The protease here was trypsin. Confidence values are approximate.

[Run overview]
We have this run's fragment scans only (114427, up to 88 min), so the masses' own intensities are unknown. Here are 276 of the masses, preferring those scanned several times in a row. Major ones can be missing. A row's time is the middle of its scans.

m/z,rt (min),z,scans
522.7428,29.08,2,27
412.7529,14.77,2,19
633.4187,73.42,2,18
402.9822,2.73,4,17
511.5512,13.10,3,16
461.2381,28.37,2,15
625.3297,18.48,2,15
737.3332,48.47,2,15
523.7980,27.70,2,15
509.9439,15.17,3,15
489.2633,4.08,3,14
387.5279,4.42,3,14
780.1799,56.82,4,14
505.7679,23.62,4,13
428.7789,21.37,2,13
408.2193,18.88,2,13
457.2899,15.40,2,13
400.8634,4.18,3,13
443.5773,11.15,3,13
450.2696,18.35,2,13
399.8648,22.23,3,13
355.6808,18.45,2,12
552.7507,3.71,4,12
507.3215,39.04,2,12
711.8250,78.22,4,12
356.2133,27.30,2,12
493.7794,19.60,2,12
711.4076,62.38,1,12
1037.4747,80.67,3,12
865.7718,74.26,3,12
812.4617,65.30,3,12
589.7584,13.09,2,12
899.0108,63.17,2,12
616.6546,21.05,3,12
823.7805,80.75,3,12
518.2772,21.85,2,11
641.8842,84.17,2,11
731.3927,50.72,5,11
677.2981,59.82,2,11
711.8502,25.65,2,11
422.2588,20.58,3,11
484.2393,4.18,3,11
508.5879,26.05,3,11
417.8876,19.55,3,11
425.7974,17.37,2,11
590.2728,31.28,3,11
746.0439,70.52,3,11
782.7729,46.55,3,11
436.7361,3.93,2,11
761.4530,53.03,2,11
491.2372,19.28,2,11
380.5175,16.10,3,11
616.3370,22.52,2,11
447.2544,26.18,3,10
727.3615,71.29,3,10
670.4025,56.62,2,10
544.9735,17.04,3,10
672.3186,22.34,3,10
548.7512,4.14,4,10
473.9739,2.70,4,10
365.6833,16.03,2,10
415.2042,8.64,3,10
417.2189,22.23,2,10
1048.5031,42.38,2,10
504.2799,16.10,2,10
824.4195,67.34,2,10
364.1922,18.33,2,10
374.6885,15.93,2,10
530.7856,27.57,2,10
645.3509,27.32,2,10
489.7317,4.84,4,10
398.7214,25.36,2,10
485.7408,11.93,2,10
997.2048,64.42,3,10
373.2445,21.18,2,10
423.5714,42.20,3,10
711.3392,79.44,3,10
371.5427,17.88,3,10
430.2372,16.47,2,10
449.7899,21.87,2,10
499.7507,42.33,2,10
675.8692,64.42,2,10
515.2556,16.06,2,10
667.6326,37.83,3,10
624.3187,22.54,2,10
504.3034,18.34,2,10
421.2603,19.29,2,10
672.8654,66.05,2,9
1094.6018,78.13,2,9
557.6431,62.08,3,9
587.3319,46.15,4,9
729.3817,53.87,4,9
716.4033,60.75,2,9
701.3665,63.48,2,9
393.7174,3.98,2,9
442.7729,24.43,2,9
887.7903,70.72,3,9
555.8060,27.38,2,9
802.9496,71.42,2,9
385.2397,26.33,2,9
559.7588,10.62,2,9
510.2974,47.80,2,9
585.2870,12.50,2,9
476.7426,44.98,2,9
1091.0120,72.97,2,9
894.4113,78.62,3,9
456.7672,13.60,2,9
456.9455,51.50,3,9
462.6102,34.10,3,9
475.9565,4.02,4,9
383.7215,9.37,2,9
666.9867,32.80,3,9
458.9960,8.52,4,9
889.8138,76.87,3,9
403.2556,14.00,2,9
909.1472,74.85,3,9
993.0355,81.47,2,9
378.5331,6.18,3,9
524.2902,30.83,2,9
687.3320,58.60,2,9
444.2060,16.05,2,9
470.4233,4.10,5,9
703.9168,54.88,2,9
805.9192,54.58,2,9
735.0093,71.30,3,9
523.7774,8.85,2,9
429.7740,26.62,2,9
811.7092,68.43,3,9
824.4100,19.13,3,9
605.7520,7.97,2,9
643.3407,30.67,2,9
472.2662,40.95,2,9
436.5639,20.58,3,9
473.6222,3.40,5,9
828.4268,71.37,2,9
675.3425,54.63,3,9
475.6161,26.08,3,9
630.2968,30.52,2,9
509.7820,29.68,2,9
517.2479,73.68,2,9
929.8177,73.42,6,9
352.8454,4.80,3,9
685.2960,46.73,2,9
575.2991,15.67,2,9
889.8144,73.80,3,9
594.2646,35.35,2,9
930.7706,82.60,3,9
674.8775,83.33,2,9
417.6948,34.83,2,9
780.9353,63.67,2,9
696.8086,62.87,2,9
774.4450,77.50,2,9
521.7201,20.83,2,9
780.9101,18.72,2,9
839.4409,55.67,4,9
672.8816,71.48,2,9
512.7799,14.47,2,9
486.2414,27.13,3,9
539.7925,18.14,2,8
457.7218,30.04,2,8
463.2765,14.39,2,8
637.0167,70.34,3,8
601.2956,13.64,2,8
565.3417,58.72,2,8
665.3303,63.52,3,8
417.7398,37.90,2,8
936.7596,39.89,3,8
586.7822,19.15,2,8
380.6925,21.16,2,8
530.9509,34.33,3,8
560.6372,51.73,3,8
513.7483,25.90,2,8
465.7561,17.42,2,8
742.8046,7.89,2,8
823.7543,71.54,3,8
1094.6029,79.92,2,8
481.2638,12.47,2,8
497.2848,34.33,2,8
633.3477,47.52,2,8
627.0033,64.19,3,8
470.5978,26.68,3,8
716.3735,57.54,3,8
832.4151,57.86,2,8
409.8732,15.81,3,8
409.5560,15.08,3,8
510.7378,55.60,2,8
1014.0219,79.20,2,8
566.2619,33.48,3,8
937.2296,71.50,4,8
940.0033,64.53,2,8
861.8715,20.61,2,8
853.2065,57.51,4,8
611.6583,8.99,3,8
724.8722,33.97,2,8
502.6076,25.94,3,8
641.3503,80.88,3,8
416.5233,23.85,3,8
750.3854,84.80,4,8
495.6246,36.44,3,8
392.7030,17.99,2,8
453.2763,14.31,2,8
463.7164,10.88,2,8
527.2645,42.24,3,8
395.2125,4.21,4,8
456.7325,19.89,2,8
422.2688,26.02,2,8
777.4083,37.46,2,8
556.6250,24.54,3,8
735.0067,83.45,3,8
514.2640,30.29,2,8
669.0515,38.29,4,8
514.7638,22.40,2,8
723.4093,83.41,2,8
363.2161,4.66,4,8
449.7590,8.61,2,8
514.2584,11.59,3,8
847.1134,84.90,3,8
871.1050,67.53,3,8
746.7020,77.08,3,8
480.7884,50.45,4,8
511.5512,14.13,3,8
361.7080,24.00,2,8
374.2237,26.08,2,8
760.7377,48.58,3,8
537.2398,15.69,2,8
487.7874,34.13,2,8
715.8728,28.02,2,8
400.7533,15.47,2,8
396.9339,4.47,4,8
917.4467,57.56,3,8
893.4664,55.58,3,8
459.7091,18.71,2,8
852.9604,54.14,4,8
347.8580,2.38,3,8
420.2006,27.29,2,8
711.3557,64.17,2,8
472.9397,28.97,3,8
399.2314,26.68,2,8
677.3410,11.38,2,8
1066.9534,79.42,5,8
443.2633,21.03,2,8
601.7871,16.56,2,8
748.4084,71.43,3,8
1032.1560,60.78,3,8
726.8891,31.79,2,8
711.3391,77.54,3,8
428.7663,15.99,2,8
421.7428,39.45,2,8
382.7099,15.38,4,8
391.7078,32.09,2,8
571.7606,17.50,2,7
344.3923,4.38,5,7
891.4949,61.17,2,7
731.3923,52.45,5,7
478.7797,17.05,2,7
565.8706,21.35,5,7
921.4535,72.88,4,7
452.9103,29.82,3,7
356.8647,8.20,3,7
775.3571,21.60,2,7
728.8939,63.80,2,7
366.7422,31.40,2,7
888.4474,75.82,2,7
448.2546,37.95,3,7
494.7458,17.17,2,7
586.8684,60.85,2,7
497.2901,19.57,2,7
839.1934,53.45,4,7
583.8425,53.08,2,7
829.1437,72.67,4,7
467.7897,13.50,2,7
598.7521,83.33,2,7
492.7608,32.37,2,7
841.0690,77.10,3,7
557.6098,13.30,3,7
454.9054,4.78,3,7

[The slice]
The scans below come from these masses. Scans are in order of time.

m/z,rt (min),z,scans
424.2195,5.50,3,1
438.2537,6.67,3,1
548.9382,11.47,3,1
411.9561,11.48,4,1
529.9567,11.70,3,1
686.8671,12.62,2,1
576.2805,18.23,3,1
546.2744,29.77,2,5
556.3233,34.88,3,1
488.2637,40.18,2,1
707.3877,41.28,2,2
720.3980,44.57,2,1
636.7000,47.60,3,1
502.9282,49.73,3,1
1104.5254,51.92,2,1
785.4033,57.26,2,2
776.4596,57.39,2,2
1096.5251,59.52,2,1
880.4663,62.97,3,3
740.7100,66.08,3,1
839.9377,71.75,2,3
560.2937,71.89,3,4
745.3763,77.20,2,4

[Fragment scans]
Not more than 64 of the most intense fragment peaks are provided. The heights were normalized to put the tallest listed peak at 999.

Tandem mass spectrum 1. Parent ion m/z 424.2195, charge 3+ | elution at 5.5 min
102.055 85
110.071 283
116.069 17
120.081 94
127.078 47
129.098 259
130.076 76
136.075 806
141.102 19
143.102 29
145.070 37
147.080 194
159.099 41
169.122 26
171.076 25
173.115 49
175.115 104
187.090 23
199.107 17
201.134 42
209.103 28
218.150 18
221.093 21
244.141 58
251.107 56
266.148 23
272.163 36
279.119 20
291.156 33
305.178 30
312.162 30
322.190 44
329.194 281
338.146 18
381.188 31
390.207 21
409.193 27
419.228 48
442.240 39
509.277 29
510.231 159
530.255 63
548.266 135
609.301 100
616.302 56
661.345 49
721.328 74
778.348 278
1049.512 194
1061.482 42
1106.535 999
Matched peaks: 218.150 [y2], 305.178 [y3], 419.228 [y4], 548.266 [y5], 661.345 [y6], 381.188 [b4], 510.231 [b5], 609.301 [b6], 530.255 [y5-H2O], 102.055 [Imm-E], 110.071 [Imm-H]
Peptide call: ATHAEVLENSAK selected as M+1
Estimated confidence: almost certain

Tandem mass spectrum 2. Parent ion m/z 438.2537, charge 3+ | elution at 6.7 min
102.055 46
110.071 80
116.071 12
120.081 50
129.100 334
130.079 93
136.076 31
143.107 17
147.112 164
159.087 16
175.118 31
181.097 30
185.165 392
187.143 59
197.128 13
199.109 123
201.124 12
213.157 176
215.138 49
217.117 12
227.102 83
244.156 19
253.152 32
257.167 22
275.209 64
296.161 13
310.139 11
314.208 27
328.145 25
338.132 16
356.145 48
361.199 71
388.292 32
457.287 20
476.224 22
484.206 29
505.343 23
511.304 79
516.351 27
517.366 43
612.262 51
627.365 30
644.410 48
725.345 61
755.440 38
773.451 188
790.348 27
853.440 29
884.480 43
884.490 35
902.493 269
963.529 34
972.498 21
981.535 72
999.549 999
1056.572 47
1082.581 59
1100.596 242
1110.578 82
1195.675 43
Matched peaks: 147.112 [y1], 275.209 [y2], 388.292 [y3], 516.351 [y4], 644.410 [y5], 773.451 [y6], 902.493 [y7], 999.549 [y8], 1100.596 [y9], 213.157 [b2], 314.208 [b3], 755.440 [y6-H2O], 884.480 [y7-H2O], 981.535 [y8-H2O], 1082.581 [y9-H2O], 1195.675 [y10-H2O], 185.165 [a2], 181.097 [TP-H2O internal], 187.143 [LT-CO internal], 197.128 [LT-H2O internal], 199.109 [TP internal], 215.138 [LT internal], 227.102 [PE internal], 338.132 [PEE-H2O internal], 356.145 [PEE internal], 484.206 [PEEQ internal], 612.262 [PEEQQ internal], 725.345 [PEEQQL internal], 102.055 [Imm-E]
Peptide call: VLTPEEQQLKK
Estimated confidence: almost certain

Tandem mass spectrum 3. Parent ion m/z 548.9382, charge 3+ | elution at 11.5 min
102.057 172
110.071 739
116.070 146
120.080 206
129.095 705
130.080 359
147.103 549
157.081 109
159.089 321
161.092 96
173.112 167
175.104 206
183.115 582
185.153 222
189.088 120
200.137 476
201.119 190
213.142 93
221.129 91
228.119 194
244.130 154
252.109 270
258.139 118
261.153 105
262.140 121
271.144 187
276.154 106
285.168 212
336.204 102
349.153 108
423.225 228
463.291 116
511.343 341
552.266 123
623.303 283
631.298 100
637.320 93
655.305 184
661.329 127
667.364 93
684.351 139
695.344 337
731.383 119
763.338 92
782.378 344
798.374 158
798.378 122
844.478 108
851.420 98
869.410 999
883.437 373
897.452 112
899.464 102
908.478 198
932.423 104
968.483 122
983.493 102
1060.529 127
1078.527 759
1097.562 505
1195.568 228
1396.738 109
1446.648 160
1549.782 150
Matched peaks: 262.140 [y2], 684.351 [y5], 1195.568 [y9], 655.305 [y10²⁺], 1446.648 [y11], 336.204 [b3], 661.329 [b6], 244.130 [y2-H2O], 110.071 [Imm-H], 159.089 [Imm-W]
Peptide call: VVHNPNNWHWVDK
Estimated confidence: about even

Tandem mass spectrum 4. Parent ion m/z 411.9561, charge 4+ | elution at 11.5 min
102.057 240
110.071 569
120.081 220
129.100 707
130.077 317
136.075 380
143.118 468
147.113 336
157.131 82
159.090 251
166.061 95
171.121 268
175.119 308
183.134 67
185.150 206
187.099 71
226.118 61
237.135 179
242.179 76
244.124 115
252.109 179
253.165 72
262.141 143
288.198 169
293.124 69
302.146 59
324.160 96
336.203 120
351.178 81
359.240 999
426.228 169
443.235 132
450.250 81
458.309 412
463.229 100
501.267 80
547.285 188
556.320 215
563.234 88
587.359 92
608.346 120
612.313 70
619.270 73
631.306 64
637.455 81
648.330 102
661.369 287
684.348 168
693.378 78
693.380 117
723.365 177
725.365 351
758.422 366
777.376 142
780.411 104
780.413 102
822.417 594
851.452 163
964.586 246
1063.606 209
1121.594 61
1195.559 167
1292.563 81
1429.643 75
Matched peaks: 147.113 [y1], 262.141 [y2], 547.285 [y4], 684.348 [y5], 1195.559 [y9], 336.203 [b3], 450.250 [b4], 1292.563 [y10-NH3], 1429.643 [y11-NH3], 110.071 [Imm-H], 159.090 [Imm-W]
Peptide call: VVHNPNNWHWVDK
Estimated confidence: highly likely

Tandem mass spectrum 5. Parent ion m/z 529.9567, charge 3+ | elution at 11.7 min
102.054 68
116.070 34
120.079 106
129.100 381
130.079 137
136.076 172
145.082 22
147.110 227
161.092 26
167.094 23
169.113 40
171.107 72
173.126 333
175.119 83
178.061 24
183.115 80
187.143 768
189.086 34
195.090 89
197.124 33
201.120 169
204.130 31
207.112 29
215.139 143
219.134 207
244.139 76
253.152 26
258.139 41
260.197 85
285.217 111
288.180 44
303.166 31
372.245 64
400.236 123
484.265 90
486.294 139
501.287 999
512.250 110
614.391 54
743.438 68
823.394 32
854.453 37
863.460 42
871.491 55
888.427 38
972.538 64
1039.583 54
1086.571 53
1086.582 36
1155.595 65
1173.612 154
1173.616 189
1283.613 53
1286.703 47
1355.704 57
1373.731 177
Matched peaks: 260.197 [y2], 486.294 [y4], 614.391 [y5], 743.438 [y6], 871.491 [y7], 972.538 [y8], 1086.582 [y9], 1173.612 [y10], 1286.703 [y11], 1373.731 [y12], 215.139 [b2], 1155.595 [y10-H2O], 1355.704 [y12-H2O], 187.143 [a2], 102.054 [Imm-E]
Peptide call: TLSISNTQEKPELK
Estimated confidence: almost certain

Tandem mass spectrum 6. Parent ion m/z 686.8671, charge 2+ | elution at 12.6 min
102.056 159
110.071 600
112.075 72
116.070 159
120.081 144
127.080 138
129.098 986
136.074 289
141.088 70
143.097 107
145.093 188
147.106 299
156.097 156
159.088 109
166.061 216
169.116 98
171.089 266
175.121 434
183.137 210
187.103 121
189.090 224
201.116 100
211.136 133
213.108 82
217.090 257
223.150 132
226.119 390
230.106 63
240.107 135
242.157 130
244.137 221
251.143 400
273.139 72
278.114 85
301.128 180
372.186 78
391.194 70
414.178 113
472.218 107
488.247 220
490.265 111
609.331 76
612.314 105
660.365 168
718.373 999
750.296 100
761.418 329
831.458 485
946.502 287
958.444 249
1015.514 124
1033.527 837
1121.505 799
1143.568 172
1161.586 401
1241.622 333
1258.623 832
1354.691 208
Matched peaks: 175.121 [y1], 391.194 [y3], 490.265 [y4], 660.365 [y6], 761.418 [y7], 946.502 [y9], 1033.527 [y10], 1161.586 [y11], 1258.623 [y12], 1015.514 [y10-H2O], 1143.568 [y11-H2O], 1241.622 [y12-NH3]
Peptide call: LPQSNATAVVTDR selected as M+1
Estimated confidence: almost certain

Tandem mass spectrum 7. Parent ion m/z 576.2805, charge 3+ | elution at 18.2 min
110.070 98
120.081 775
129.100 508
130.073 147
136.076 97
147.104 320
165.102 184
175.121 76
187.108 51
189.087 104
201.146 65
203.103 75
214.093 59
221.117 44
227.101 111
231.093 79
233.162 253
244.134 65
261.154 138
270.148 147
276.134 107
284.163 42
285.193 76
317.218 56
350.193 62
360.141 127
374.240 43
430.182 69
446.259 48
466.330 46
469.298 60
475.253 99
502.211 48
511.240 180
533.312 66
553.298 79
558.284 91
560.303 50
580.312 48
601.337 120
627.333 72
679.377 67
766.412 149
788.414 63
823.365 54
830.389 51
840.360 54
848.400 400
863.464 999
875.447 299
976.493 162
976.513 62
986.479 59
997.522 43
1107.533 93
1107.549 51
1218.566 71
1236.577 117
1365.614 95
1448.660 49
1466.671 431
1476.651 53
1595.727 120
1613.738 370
Matched peaks: 317.218 [y3], 446.259 [y4], 848.400 [y8], 976.493 [y9], 1107.533 [y10], 1236.577 [y11], 1365.614 [y12], 1466.671 [y13], 1613.738 [y14], 830.389 [y8-H2O], 1218.566 [y11-H2O], 1448.660 [y13-H2O], 1595.727 [y14-H2O], 233.162 [a2], 360.141 [TEE internal], 120.081 [Imm-F]
Peptide call: IFTEEMKN[Deamidated]GTEEGLK
Estimated confidence: highly likely

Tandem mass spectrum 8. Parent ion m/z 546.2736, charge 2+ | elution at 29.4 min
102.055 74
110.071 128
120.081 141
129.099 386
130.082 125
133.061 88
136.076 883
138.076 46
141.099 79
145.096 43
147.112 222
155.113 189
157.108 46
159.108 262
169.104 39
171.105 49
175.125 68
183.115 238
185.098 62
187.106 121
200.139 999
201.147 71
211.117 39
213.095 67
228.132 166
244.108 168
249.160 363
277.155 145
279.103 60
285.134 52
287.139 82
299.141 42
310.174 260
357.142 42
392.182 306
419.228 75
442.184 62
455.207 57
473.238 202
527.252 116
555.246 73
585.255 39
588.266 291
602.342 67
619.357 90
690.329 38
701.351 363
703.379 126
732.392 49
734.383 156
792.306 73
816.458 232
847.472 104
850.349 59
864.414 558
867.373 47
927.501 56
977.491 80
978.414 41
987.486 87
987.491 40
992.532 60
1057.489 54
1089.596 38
Matched peaks: 147.112 [y1], 310.174 [y2], 473.238 [y3], 588.266 [y4], 701.351 [y5], 864.414 [y6], 977.491 [y7], 228.132 [b2], 200.139 [a2], 249.160 [LY-CO internal], 277.155 [LY internal], 392.182 [YID internal], 555.246 [YIDY internal], 136.076 [Imm-Y]
Peptide call: NLYIDYYK
Estimated confidence: almost certain

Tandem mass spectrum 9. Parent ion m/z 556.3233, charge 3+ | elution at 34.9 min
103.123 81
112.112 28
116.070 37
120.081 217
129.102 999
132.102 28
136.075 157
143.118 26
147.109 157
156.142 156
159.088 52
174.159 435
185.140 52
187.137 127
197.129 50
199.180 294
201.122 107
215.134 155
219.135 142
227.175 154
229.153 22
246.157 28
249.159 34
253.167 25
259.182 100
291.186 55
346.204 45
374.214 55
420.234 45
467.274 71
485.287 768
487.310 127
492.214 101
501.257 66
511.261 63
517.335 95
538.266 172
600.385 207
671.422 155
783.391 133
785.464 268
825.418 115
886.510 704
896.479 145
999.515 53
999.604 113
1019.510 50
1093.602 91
Matched peaks: none
Peptide call: unassigned

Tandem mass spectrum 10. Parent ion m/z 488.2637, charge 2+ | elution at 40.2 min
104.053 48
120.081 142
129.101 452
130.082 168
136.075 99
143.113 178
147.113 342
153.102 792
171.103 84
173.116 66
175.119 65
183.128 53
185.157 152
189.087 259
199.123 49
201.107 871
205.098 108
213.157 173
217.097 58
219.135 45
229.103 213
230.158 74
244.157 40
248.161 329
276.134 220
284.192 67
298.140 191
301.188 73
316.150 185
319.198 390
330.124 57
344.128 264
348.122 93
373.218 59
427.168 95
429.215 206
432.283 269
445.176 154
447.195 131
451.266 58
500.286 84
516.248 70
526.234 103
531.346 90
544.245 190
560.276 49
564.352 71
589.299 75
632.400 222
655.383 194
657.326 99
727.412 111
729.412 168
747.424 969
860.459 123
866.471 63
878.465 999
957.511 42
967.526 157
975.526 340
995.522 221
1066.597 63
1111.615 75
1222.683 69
Matched peaks: 147.113 [y1], 248.161 [y2], 319.198 [y3], 432.283 [y4], 531.346 [y5], 632.400 [y6], 747.424 [y7], 878.465 [y8], 229.103 [b2], 344.128 [b3], 445.176 [b4], 544.245 [b5], 657.326 [b6], 129.101 [y1-H2O], 301.188 [y3-H2O], 729.412 [y7-H2O], 860.459 [y8-H2O], 427.168 [b4-H2O], 526.234 [b5-H2O], 201.107 [a2], 516.248 [a5], 298.140 [DTV-H2O internal], 316.150 [DTV internal], 348.122 [MDT internal], 104.053 [Imm-M]
Peptide call: PMDTVIATK
Estimated confidence: almost certain

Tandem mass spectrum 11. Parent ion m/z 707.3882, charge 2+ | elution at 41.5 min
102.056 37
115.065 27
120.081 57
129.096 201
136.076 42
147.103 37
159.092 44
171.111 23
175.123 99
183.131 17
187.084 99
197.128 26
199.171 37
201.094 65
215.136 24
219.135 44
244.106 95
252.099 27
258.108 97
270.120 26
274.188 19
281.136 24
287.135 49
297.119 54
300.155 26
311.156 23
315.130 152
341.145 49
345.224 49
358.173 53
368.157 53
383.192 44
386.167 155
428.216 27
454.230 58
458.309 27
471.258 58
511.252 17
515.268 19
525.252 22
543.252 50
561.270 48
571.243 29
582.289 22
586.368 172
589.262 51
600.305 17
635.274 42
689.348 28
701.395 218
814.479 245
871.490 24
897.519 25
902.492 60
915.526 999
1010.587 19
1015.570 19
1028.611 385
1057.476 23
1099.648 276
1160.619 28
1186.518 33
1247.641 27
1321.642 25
Matched peaks: 274.188 [y2], 345.224 [y3], 458.309 [y4], 586.368 [y5], 701.395 [y6], 814.479 [y7], 915.526 [y8], 1028.611 [y9], 1099.648 [y10], 315.130 [b4], 386.167 [b5], 600.305 [b7], 897.519 [y8-H2O], 297.119 [b4-H2O], 368.157 [b5-H2O], 582.289 [b7-H2O], 287.135 [a4], 358.173 [a5], 258.108 [GEA internal], 428.216 [DQLA internal], 102.056 [Imm-E]
Peptide call: AGGEAITLDQLAVR
Estimated confidence: almost certain

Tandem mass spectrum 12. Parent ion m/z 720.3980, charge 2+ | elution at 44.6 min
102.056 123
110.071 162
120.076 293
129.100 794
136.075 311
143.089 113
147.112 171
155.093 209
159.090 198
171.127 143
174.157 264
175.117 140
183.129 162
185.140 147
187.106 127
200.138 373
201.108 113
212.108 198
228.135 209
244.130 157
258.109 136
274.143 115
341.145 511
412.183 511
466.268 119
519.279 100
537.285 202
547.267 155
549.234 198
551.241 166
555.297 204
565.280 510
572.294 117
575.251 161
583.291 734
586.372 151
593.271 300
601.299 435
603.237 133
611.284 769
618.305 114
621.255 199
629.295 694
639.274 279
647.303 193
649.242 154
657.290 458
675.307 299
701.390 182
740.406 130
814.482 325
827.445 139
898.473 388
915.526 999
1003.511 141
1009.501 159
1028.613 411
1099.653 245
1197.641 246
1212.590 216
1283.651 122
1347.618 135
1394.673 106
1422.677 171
Compared with scan 11, this peptide measures about 26.02 Da heavier. Recurring here: that scan's y5, y6, y7, y8, y9 and y10. Shifted by that mass: scan 11's b4 to 341.145, b5 to 412.183.
Matched peaks: 175.117 [y1], 586.372 [y5], 701.390 [y6], 814.482 [y7], 915.526 [y8], 1028.613 [y9], 1099.653 [y10], 341.145 [b4], 412.183 [b5], 258.109 [GEA internal], 102.056 [Imm-E]
Peptide call: [Delta:H(2)C(2)]-AGGEAITLDQLAVR
Estimated confidence: highly likely

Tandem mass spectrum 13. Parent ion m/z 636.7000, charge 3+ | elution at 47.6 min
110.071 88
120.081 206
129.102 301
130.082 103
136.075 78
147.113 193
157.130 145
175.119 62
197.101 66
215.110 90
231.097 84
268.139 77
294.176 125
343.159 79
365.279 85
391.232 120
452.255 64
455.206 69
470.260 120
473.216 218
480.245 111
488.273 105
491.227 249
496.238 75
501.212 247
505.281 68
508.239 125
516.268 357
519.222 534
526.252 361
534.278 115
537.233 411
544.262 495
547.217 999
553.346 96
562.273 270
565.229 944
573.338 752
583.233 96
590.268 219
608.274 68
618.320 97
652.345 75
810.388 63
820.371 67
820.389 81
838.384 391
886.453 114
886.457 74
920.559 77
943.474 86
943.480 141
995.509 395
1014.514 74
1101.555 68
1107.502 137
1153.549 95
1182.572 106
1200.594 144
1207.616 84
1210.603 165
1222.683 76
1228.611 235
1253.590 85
Matched peaks: 175.119 [y1], 573.338 [y5], 920.559 [b9], 1222.683 [b12], 110.071 [Imm-H]
Peptide call: ALTLLHTVASTNLPLSTR
Estimated confidence: less likely

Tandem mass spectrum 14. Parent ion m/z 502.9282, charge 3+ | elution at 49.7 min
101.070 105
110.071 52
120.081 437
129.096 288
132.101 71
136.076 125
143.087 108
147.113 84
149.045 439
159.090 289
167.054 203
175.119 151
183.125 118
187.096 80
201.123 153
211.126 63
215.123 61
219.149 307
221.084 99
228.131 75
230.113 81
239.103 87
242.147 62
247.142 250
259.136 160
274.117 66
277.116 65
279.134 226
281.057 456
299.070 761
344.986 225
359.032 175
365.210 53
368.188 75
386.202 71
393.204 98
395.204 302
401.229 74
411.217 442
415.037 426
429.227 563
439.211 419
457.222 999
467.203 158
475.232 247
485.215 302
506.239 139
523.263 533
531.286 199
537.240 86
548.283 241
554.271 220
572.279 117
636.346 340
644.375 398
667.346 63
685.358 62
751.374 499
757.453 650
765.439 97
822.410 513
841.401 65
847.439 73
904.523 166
Matched peaks: 175.119 [y1], 395.204 [y3], 523.263 [y4], 636.346 [y5], 751.374 [y6], 822.410 [y7], 228.131 [b2], 386.202 [b4], 572.279 [b5], 506.239 [y4-NH3], 368.188 [b4-H2O], 554.271 [b5-H2O], 101.070 [a1], 136.076 [Imm-Y], 159.090 [Imm-W]
Peptide call: QVASWIADIQYGR
Estimated confidence: almost certain

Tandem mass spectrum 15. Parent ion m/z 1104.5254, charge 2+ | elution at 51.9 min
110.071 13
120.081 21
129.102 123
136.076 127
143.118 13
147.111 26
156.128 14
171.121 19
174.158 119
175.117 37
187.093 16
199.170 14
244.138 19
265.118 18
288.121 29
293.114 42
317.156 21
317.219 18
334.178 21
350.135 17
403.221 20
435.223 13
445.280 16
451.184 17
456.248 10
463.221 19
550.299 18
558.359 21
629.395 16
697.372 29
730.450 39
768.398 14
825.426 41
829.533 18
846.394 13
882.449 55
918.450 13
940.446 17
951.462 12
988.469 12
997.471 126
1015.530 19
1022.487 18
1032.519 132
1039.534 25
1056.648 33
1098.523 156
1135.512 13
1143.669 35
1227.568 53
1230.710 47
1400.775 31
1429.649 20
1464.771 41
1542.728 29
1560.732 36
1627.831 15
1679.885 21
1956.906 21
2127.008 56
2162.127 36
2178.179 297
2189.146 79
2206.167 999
Matched peaks: 147.111 [y1], 317.219 [y3], 445.280 [y4], 558.359 [y5], 629.395 [y6], 730.450 [y7], 1056.648 [y11], 1143.669 [y12], 1230.710 [y13], 1464.771 [y15], 1627.831 [y16], 288.121 [b3], 451.184 [b4], 129.102 [y1-H2O], 1400.775 [y15-CH4SO], 951.462 [y18-H2O²⁺], 136.076 [Imm-Y]
Peptide call: TGEYEYSM[Oxidation]SSGGLVTALQGLK selected as M+1
Estimated confidence: highly likely

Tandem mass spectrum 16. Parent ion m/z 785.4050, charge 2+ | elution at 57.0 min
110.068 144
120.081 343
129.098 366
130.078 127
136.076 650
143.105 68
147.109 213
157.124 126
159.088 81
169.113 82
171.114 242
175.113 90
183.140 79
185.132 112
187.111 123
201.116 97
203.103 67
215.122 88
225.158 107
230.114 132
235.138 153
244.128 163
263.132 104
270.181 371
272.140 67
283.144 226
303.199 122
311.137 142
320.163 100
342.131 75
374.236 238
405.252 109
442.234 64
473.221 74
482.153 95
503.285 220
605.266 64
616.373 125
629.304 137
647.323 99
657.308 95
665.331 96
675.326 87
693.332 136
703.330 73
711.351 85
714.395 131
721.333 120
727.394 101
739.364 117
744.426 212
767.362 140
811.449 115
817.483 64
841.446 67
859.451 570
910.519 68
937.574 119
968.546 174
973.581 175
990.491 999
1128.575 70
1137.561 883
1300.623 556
Matched peaks: 303.199 [y3], 374.236 [y4], 503.285 [y5], 616.373 [y6], 744.426 [y7], 859.451 [y8], 990.491 [y9], 1137.561 [y10], 1300.623 [y11], 171.114 [b2], 270.181 [b3], 711.351 [b6], 727.394 [y7-NH3], 841.446 [y8-H2O], 693.332 [b6-H2O], 283.144 [YF-CO internal], 311.137 [YF internal], 320.163 [GVY internal], 120.081 [Imm-F], 136.076 [Imm-Y]
Peptide call: LGVYFMDQIEAGVK
Estimated confidence: almost certain

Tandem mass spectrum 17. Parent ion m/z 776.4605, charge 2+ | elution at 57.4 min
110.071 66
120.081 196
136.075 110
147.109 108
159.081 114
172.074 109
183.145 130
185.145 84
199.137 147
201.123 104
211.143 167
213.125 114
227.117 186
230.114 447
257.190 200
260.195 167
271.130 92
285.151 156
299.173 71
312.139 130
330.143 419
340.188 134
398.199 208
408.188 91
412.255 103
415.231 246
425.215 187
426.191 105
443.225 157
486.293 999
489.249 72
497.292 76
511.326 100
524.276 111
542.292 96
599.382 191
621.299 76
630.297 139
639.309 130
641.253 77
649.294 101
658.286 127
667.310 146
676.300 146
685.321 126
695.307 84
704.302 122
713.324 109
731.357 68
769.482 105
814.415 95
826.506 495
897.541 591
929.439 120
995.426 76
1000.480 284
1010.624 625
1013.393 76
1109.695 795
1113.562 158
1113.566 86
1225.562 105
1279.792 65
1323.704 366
Matched peaks: 260.195 [y2], 486.293 [y4], 599.382 [y5], 769.482 [y7], 826.506 [y8], 897.541 [y9], 1010.624 [y10], 1109.695 [y11], 1279.792 [y13], 330.143 [b4], 443.225 [b5], 542.292 [b6], 425.215 [b5-H2O], 524.276 [b6-H2O], 415.231 [a5], 211.143 [LP internal], 299.173 [IAGG internal], 340.188 [LPE internal]
Peptide call: SANGIVIAGGILPEIK
Estimated confidence: almost certain

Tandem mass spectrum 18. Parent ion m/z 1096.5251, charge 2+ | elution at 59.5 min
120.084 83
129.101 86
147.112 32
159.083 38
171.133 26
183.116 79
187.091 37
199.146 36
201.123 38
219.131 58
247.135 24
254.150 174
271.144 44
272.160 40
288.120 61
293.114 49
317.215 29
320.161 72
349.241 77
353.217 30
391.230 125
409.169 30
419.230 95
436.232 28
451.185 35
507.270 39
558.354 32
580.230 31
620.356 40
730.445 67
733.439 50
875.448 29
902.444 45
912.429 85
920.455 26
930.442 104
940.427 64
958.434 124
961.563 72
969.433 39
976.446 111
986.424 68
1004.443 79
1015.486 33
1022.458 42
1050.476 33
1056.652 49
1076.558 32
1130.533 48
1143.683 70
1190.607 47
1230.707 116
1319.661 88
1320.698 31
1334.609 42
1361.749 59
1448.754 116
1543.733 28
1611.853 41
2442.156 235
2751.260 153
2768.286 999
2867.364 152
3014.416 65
Matched peaks: 147.112 [y1], 317.215 [y3], 558.354 [y5], 730.445 [y7], 1056.652 [y11], 1143.683 [y12], 1230.707 [y13], 1361.749 [y14], 1448.754 [y15], 1611.853 [y16], 288.120 [b3], 451.185 [b4], 580.230 [b5], 129.101 [y1-H2O]
Peptide call: TGEYEYSMSSGGLVTALQGLK selected as M+1
Estimated confidence: highly likely

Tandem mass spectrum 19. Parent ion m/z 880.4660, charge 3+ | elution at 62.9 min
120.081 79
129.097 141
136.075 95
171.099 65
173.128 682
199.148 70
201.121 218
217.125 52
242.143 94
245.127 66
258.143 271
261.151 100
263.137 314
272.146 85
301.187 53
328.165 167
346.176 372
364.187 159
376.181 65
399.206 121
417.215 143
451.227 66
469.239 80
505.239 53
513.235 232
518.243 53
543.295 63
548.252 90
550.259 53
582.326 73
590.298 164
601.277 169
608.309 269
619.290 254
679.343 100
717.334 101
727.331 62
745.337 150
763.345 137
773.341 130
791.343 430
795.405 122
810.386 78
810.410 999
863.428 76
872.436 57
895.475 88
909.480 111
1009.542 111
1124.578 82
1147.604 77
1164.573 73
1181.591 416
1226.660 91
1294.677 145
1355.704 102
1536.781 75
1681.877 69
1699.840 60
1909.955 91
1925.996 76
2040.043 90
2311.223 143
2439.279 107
Matched peaks: 261.151 [y2], 376.181 [y3], 513.235 [y4], 810.410 [y7], 909.480 [y8], 1124.578 [y10], 1181.591 [y11], 1294.677 [y12], 1536.781 [y14], 1699.840 [y15], 2040.043 [y18], 2311.223 [y21], 2439.279 [y23], 201.121 [b2], 258.143 [b3], 1164.573 [y11-NH3], 1909.955 [y17-NH3], 1147.604 [y21-NH3²⁺], 469.239 [b6-H2O], 582.326 [b7-H2O], 173.128 [a2], 263.137 [VY internal], 505.239 [QVYN internal], 550.259 [PTVHD internal], 136.075 [Imm-Y]
Peptide call: SLGASALLQVYNQIGNTVPTVHDNK
Estimated confidence: almost certain

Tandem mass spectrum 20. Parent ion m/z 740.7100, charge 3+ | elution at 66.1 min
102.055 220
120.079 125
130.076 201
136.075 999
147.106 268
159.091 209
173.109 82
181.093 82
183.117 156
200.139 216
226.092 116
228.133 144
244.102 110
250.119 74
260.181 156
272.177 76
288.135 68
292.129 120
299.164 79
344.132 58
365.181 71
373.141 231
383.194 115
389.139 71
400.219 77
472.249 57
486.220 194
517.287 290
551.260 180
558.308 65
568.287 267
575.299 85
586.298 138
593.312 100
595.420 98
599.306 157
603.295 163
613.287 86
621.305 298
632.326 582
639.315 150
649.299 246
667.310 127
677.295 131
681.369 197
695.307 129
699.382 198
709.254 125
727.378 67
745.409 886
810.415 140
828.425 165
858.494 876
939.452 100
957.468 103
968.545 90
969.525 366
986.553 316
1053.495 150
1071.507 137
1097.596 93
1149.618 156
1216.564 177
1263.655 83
Matched peaks: 632.326 [y5], 745.409 [y6], 858.494 [y7], 986.553 [y8], 1149.618 [y9], 1263.655 [y10], 228.133 [b2], 400.219 [b4], 586.298 [b5], 699.382 [b6], 828.425 [b7], 957.468 [b8], 1071.507 [b9], 968.545 [y8-H2O], 969.525 [y8-NH3], 383.194 [b4-NH3], 568.287 [b5-H2O], 681.369 [b6-H2O], 810.415 [b7-H2O], 939.452 [b8-H2O], 1053.495 [b9-H2O], 1216.564 [b10-H2O], 200.139 [a2], 288.135 [TW internal], 292.129 [YQ internal], 486.220 [IEEN internal], 102.055 [Imm-E], 136.075 [Imm-Y], 159.091 [Imm-W]
Peptide call: QVATWIEENYQLLDEQIK
Estimated confidence: almost certain

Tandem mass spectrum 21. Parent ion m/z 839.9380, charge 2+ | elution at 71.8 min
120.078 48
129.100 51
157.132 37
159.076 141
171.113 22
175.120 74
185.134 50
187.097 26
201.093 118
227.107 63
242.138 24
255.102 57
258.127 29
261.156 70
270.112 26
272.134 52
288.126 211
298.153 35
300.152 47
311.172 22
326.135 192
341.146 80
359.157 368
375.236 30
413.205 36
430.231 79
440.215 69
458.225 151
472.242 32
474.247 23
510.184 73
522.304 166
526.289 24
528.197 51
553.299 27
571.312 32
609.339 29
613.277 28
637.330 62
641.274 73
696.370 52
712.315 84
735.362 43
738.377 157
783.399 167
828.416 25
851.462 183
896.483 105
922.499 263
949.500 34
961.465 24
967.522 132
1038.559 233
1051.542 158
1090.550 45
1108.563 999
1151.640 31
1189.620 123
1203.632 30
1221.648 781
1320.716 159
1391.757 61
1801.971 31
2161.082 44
Matched peaks: 175.120 [y1], 375.236 [y3], 522.304 [y4], 637.330 [y5], 738.377 [y6], 851.462 [y7], 922.499 [y8], 1051.542 [y9], 1108.563 [y10], 1221.648 [y11], 1320.716 [y12], 1391.757 [y13], 159.076 [b2], 359.157 [b4], 458.225 [b5], 571.312 [b6], 828.416 [b9], 1090.550 [y10-H2O], 1203.632 [y11-H2O], 270.112 [b3-H2O], 341.146 [b4-H2O], 440.215 [b5-H2O], 553.299 [b6-H2O], 430.231 [a5], 171.113 [AV internal]
Peptide call: SAEAVLGEALTDFSLR
Estimated confidence: almost certain

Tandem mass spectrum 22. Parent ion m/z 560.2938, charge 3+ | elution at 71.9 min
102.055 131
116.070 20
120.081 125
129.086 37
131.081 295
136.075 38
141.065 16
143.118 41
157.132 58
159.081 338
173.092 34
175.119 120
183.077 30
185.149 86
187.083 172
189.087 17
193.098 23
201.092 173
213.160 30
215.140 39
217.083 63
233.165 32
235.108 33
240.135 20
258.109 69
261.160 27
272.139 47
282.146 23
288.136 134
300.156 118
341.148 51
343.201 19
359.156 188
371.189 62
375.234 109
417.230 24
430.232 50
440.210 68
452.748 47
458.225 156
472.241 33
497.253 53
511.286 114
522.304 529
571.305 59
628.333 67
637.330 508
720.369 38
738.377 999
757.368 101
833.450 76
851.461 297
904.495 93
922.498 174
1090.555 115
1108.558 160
Same neutral mass as scan 21, in a different charge state and at about the same time. The peaks in common include that scan's y1, y3, y4, y5, y6, y7, y8 and y10.
Matched peaks: 175.119 [y1], 375.234 [y3], 522.304 [y4], 637.330 [y5], 738.377 [y6], 851.461 [y7], 922.498 [y8], 1108.558 [y10], 359.156 [b4], 458.225 [b5], 571.305 [b6], 628.333 [b7], 757.368 [b8], 720.369 [y6-H2O], 833.450 [y7-H2O], 417.230 [y7-H2O²⁺], 904.495 [y8-H2O], 452.748 [y8-H2O²⁺], 1090.555 [y10-H2O], 141.065 [b2-H2O], 341.148 [b4-H2O], 440.210 [b5-H2O], 131.081 [a2], 430.232 [a5], 189.087 [TD-CO internal], 213.160 [VL internal], 215.140 [LT internal], 217.083 [TD internal], 235.108 [FS internal], 258.109 [GEA internal], 282.146 [EAV-H2O internal], 300.156 [EAV internal], 371.189 [AEAV internal], 102.055 [Imm-E], 120.081 [Imm-F]
Peptide call: SAEAVLGEALTDFSLR
Estimated confidence: almost certain

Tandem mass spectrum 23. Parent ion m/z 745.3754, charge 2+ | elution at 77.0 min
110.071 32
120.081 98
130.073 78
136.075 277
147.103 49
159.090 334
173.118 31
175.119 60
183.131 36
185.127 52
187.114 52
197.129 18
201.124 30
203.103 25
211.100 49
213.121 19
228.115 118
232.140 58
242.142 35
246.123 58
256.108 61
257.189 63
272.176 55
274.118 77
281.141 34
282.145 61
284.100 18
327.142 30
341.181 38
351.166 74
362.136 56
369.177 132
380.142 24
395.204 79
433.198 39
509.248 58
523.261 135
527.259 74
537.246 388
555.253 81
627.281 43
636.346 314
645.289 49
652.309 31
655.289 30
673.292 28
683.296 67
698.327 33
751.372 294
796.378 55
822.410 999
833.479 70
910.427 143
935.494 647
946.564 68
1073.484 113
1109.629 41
Against scan 14, this peptide measures about 17.03 Da lighter. Shared peaks include that scan's y1, y3, y4, y5, y6 and y7. Moved by the same mass: scan 14's b4 to 369.177, b5 to 555.253.
Matched peaks: 175.119 [y1], 232.140 [y2], 395.204 [y3], 523.261 [y4], 636.346 [y5], 751.372 [y6], 822.410 [y7], 935.494 [y8], 282.145 [b3], 369.177 [b4], 555.253 [b5], 351.166 [b4-H2O], 537.246 [b5-H2O], 341.181 [a4], 527.259 [a5], 185.127 [IA internal], 246.123 [SW-CO internal], 256.108 [SW-H2O internal], 274.118 [SW internal], 136.075 [Imm-Y], 159.090 [Imm-W]
Peptide call: [Gln->pyro-Glu]-QVASWIADIQYGR
Estimated confidence: almost certain
Probably mixed in: DTYYILMESLIK, charge 2, m/z 744.89; its peaks: 380.142 [b3], 833.479 [y7], 946.564 [y8], 1109.629 [y9]

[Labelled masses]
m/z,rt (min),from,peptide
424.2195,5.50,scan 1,ATHAEVLENSAK selected as M+1
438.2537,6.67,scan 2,VLTPEEQQLKK
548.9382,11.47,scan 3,VVHNPNNWHWVDK (uncertain)
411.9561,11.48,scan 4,VVHNPNNWHWVDK
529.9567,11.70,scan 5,TLSISNTQEKPELK
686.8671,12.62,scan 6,LPQSNATAVVTDR selected as M+1
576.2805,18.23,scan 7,IFTEEMKN[Deamidated]GTEEGLK
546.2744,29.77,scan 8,NLYIDYYK
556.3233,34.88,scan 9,unknown
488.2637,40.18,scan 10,PMDTVIATK
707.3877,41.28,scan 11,AGGEAITLDQLAVR
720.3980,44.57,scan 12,[Delta:H(2)C(2)]-AGGEAITLDQLAVR
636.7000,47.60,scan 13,ALTLLHTVASTNLPLSTR (only a guess)
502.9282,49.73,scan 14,QVASWIADIQYGR
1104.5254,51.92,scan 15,TGEYEYSM[Oxidation]SSGGLVTALQGLK selected as M+1
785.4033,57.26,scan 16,LGVYFMDQIEAGVK
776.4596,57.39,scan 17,SANGIVIAGGILPEIK
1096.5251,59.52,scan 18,TGEYEYSMSSGGLVTALQGLK selected as M+1
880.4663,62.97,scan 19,SLGASALLQVYNQIGNTVPTVHDNK
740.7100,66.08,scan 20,QVATWIEENYQLLDEQIK
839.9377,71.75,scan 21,SAEAVLGEALTDFSLR
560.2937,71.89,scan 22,SAEAVLGEALTDFSLR
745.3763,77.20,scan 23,[Gln->pyro-Glu]-QVASWIADIQYGR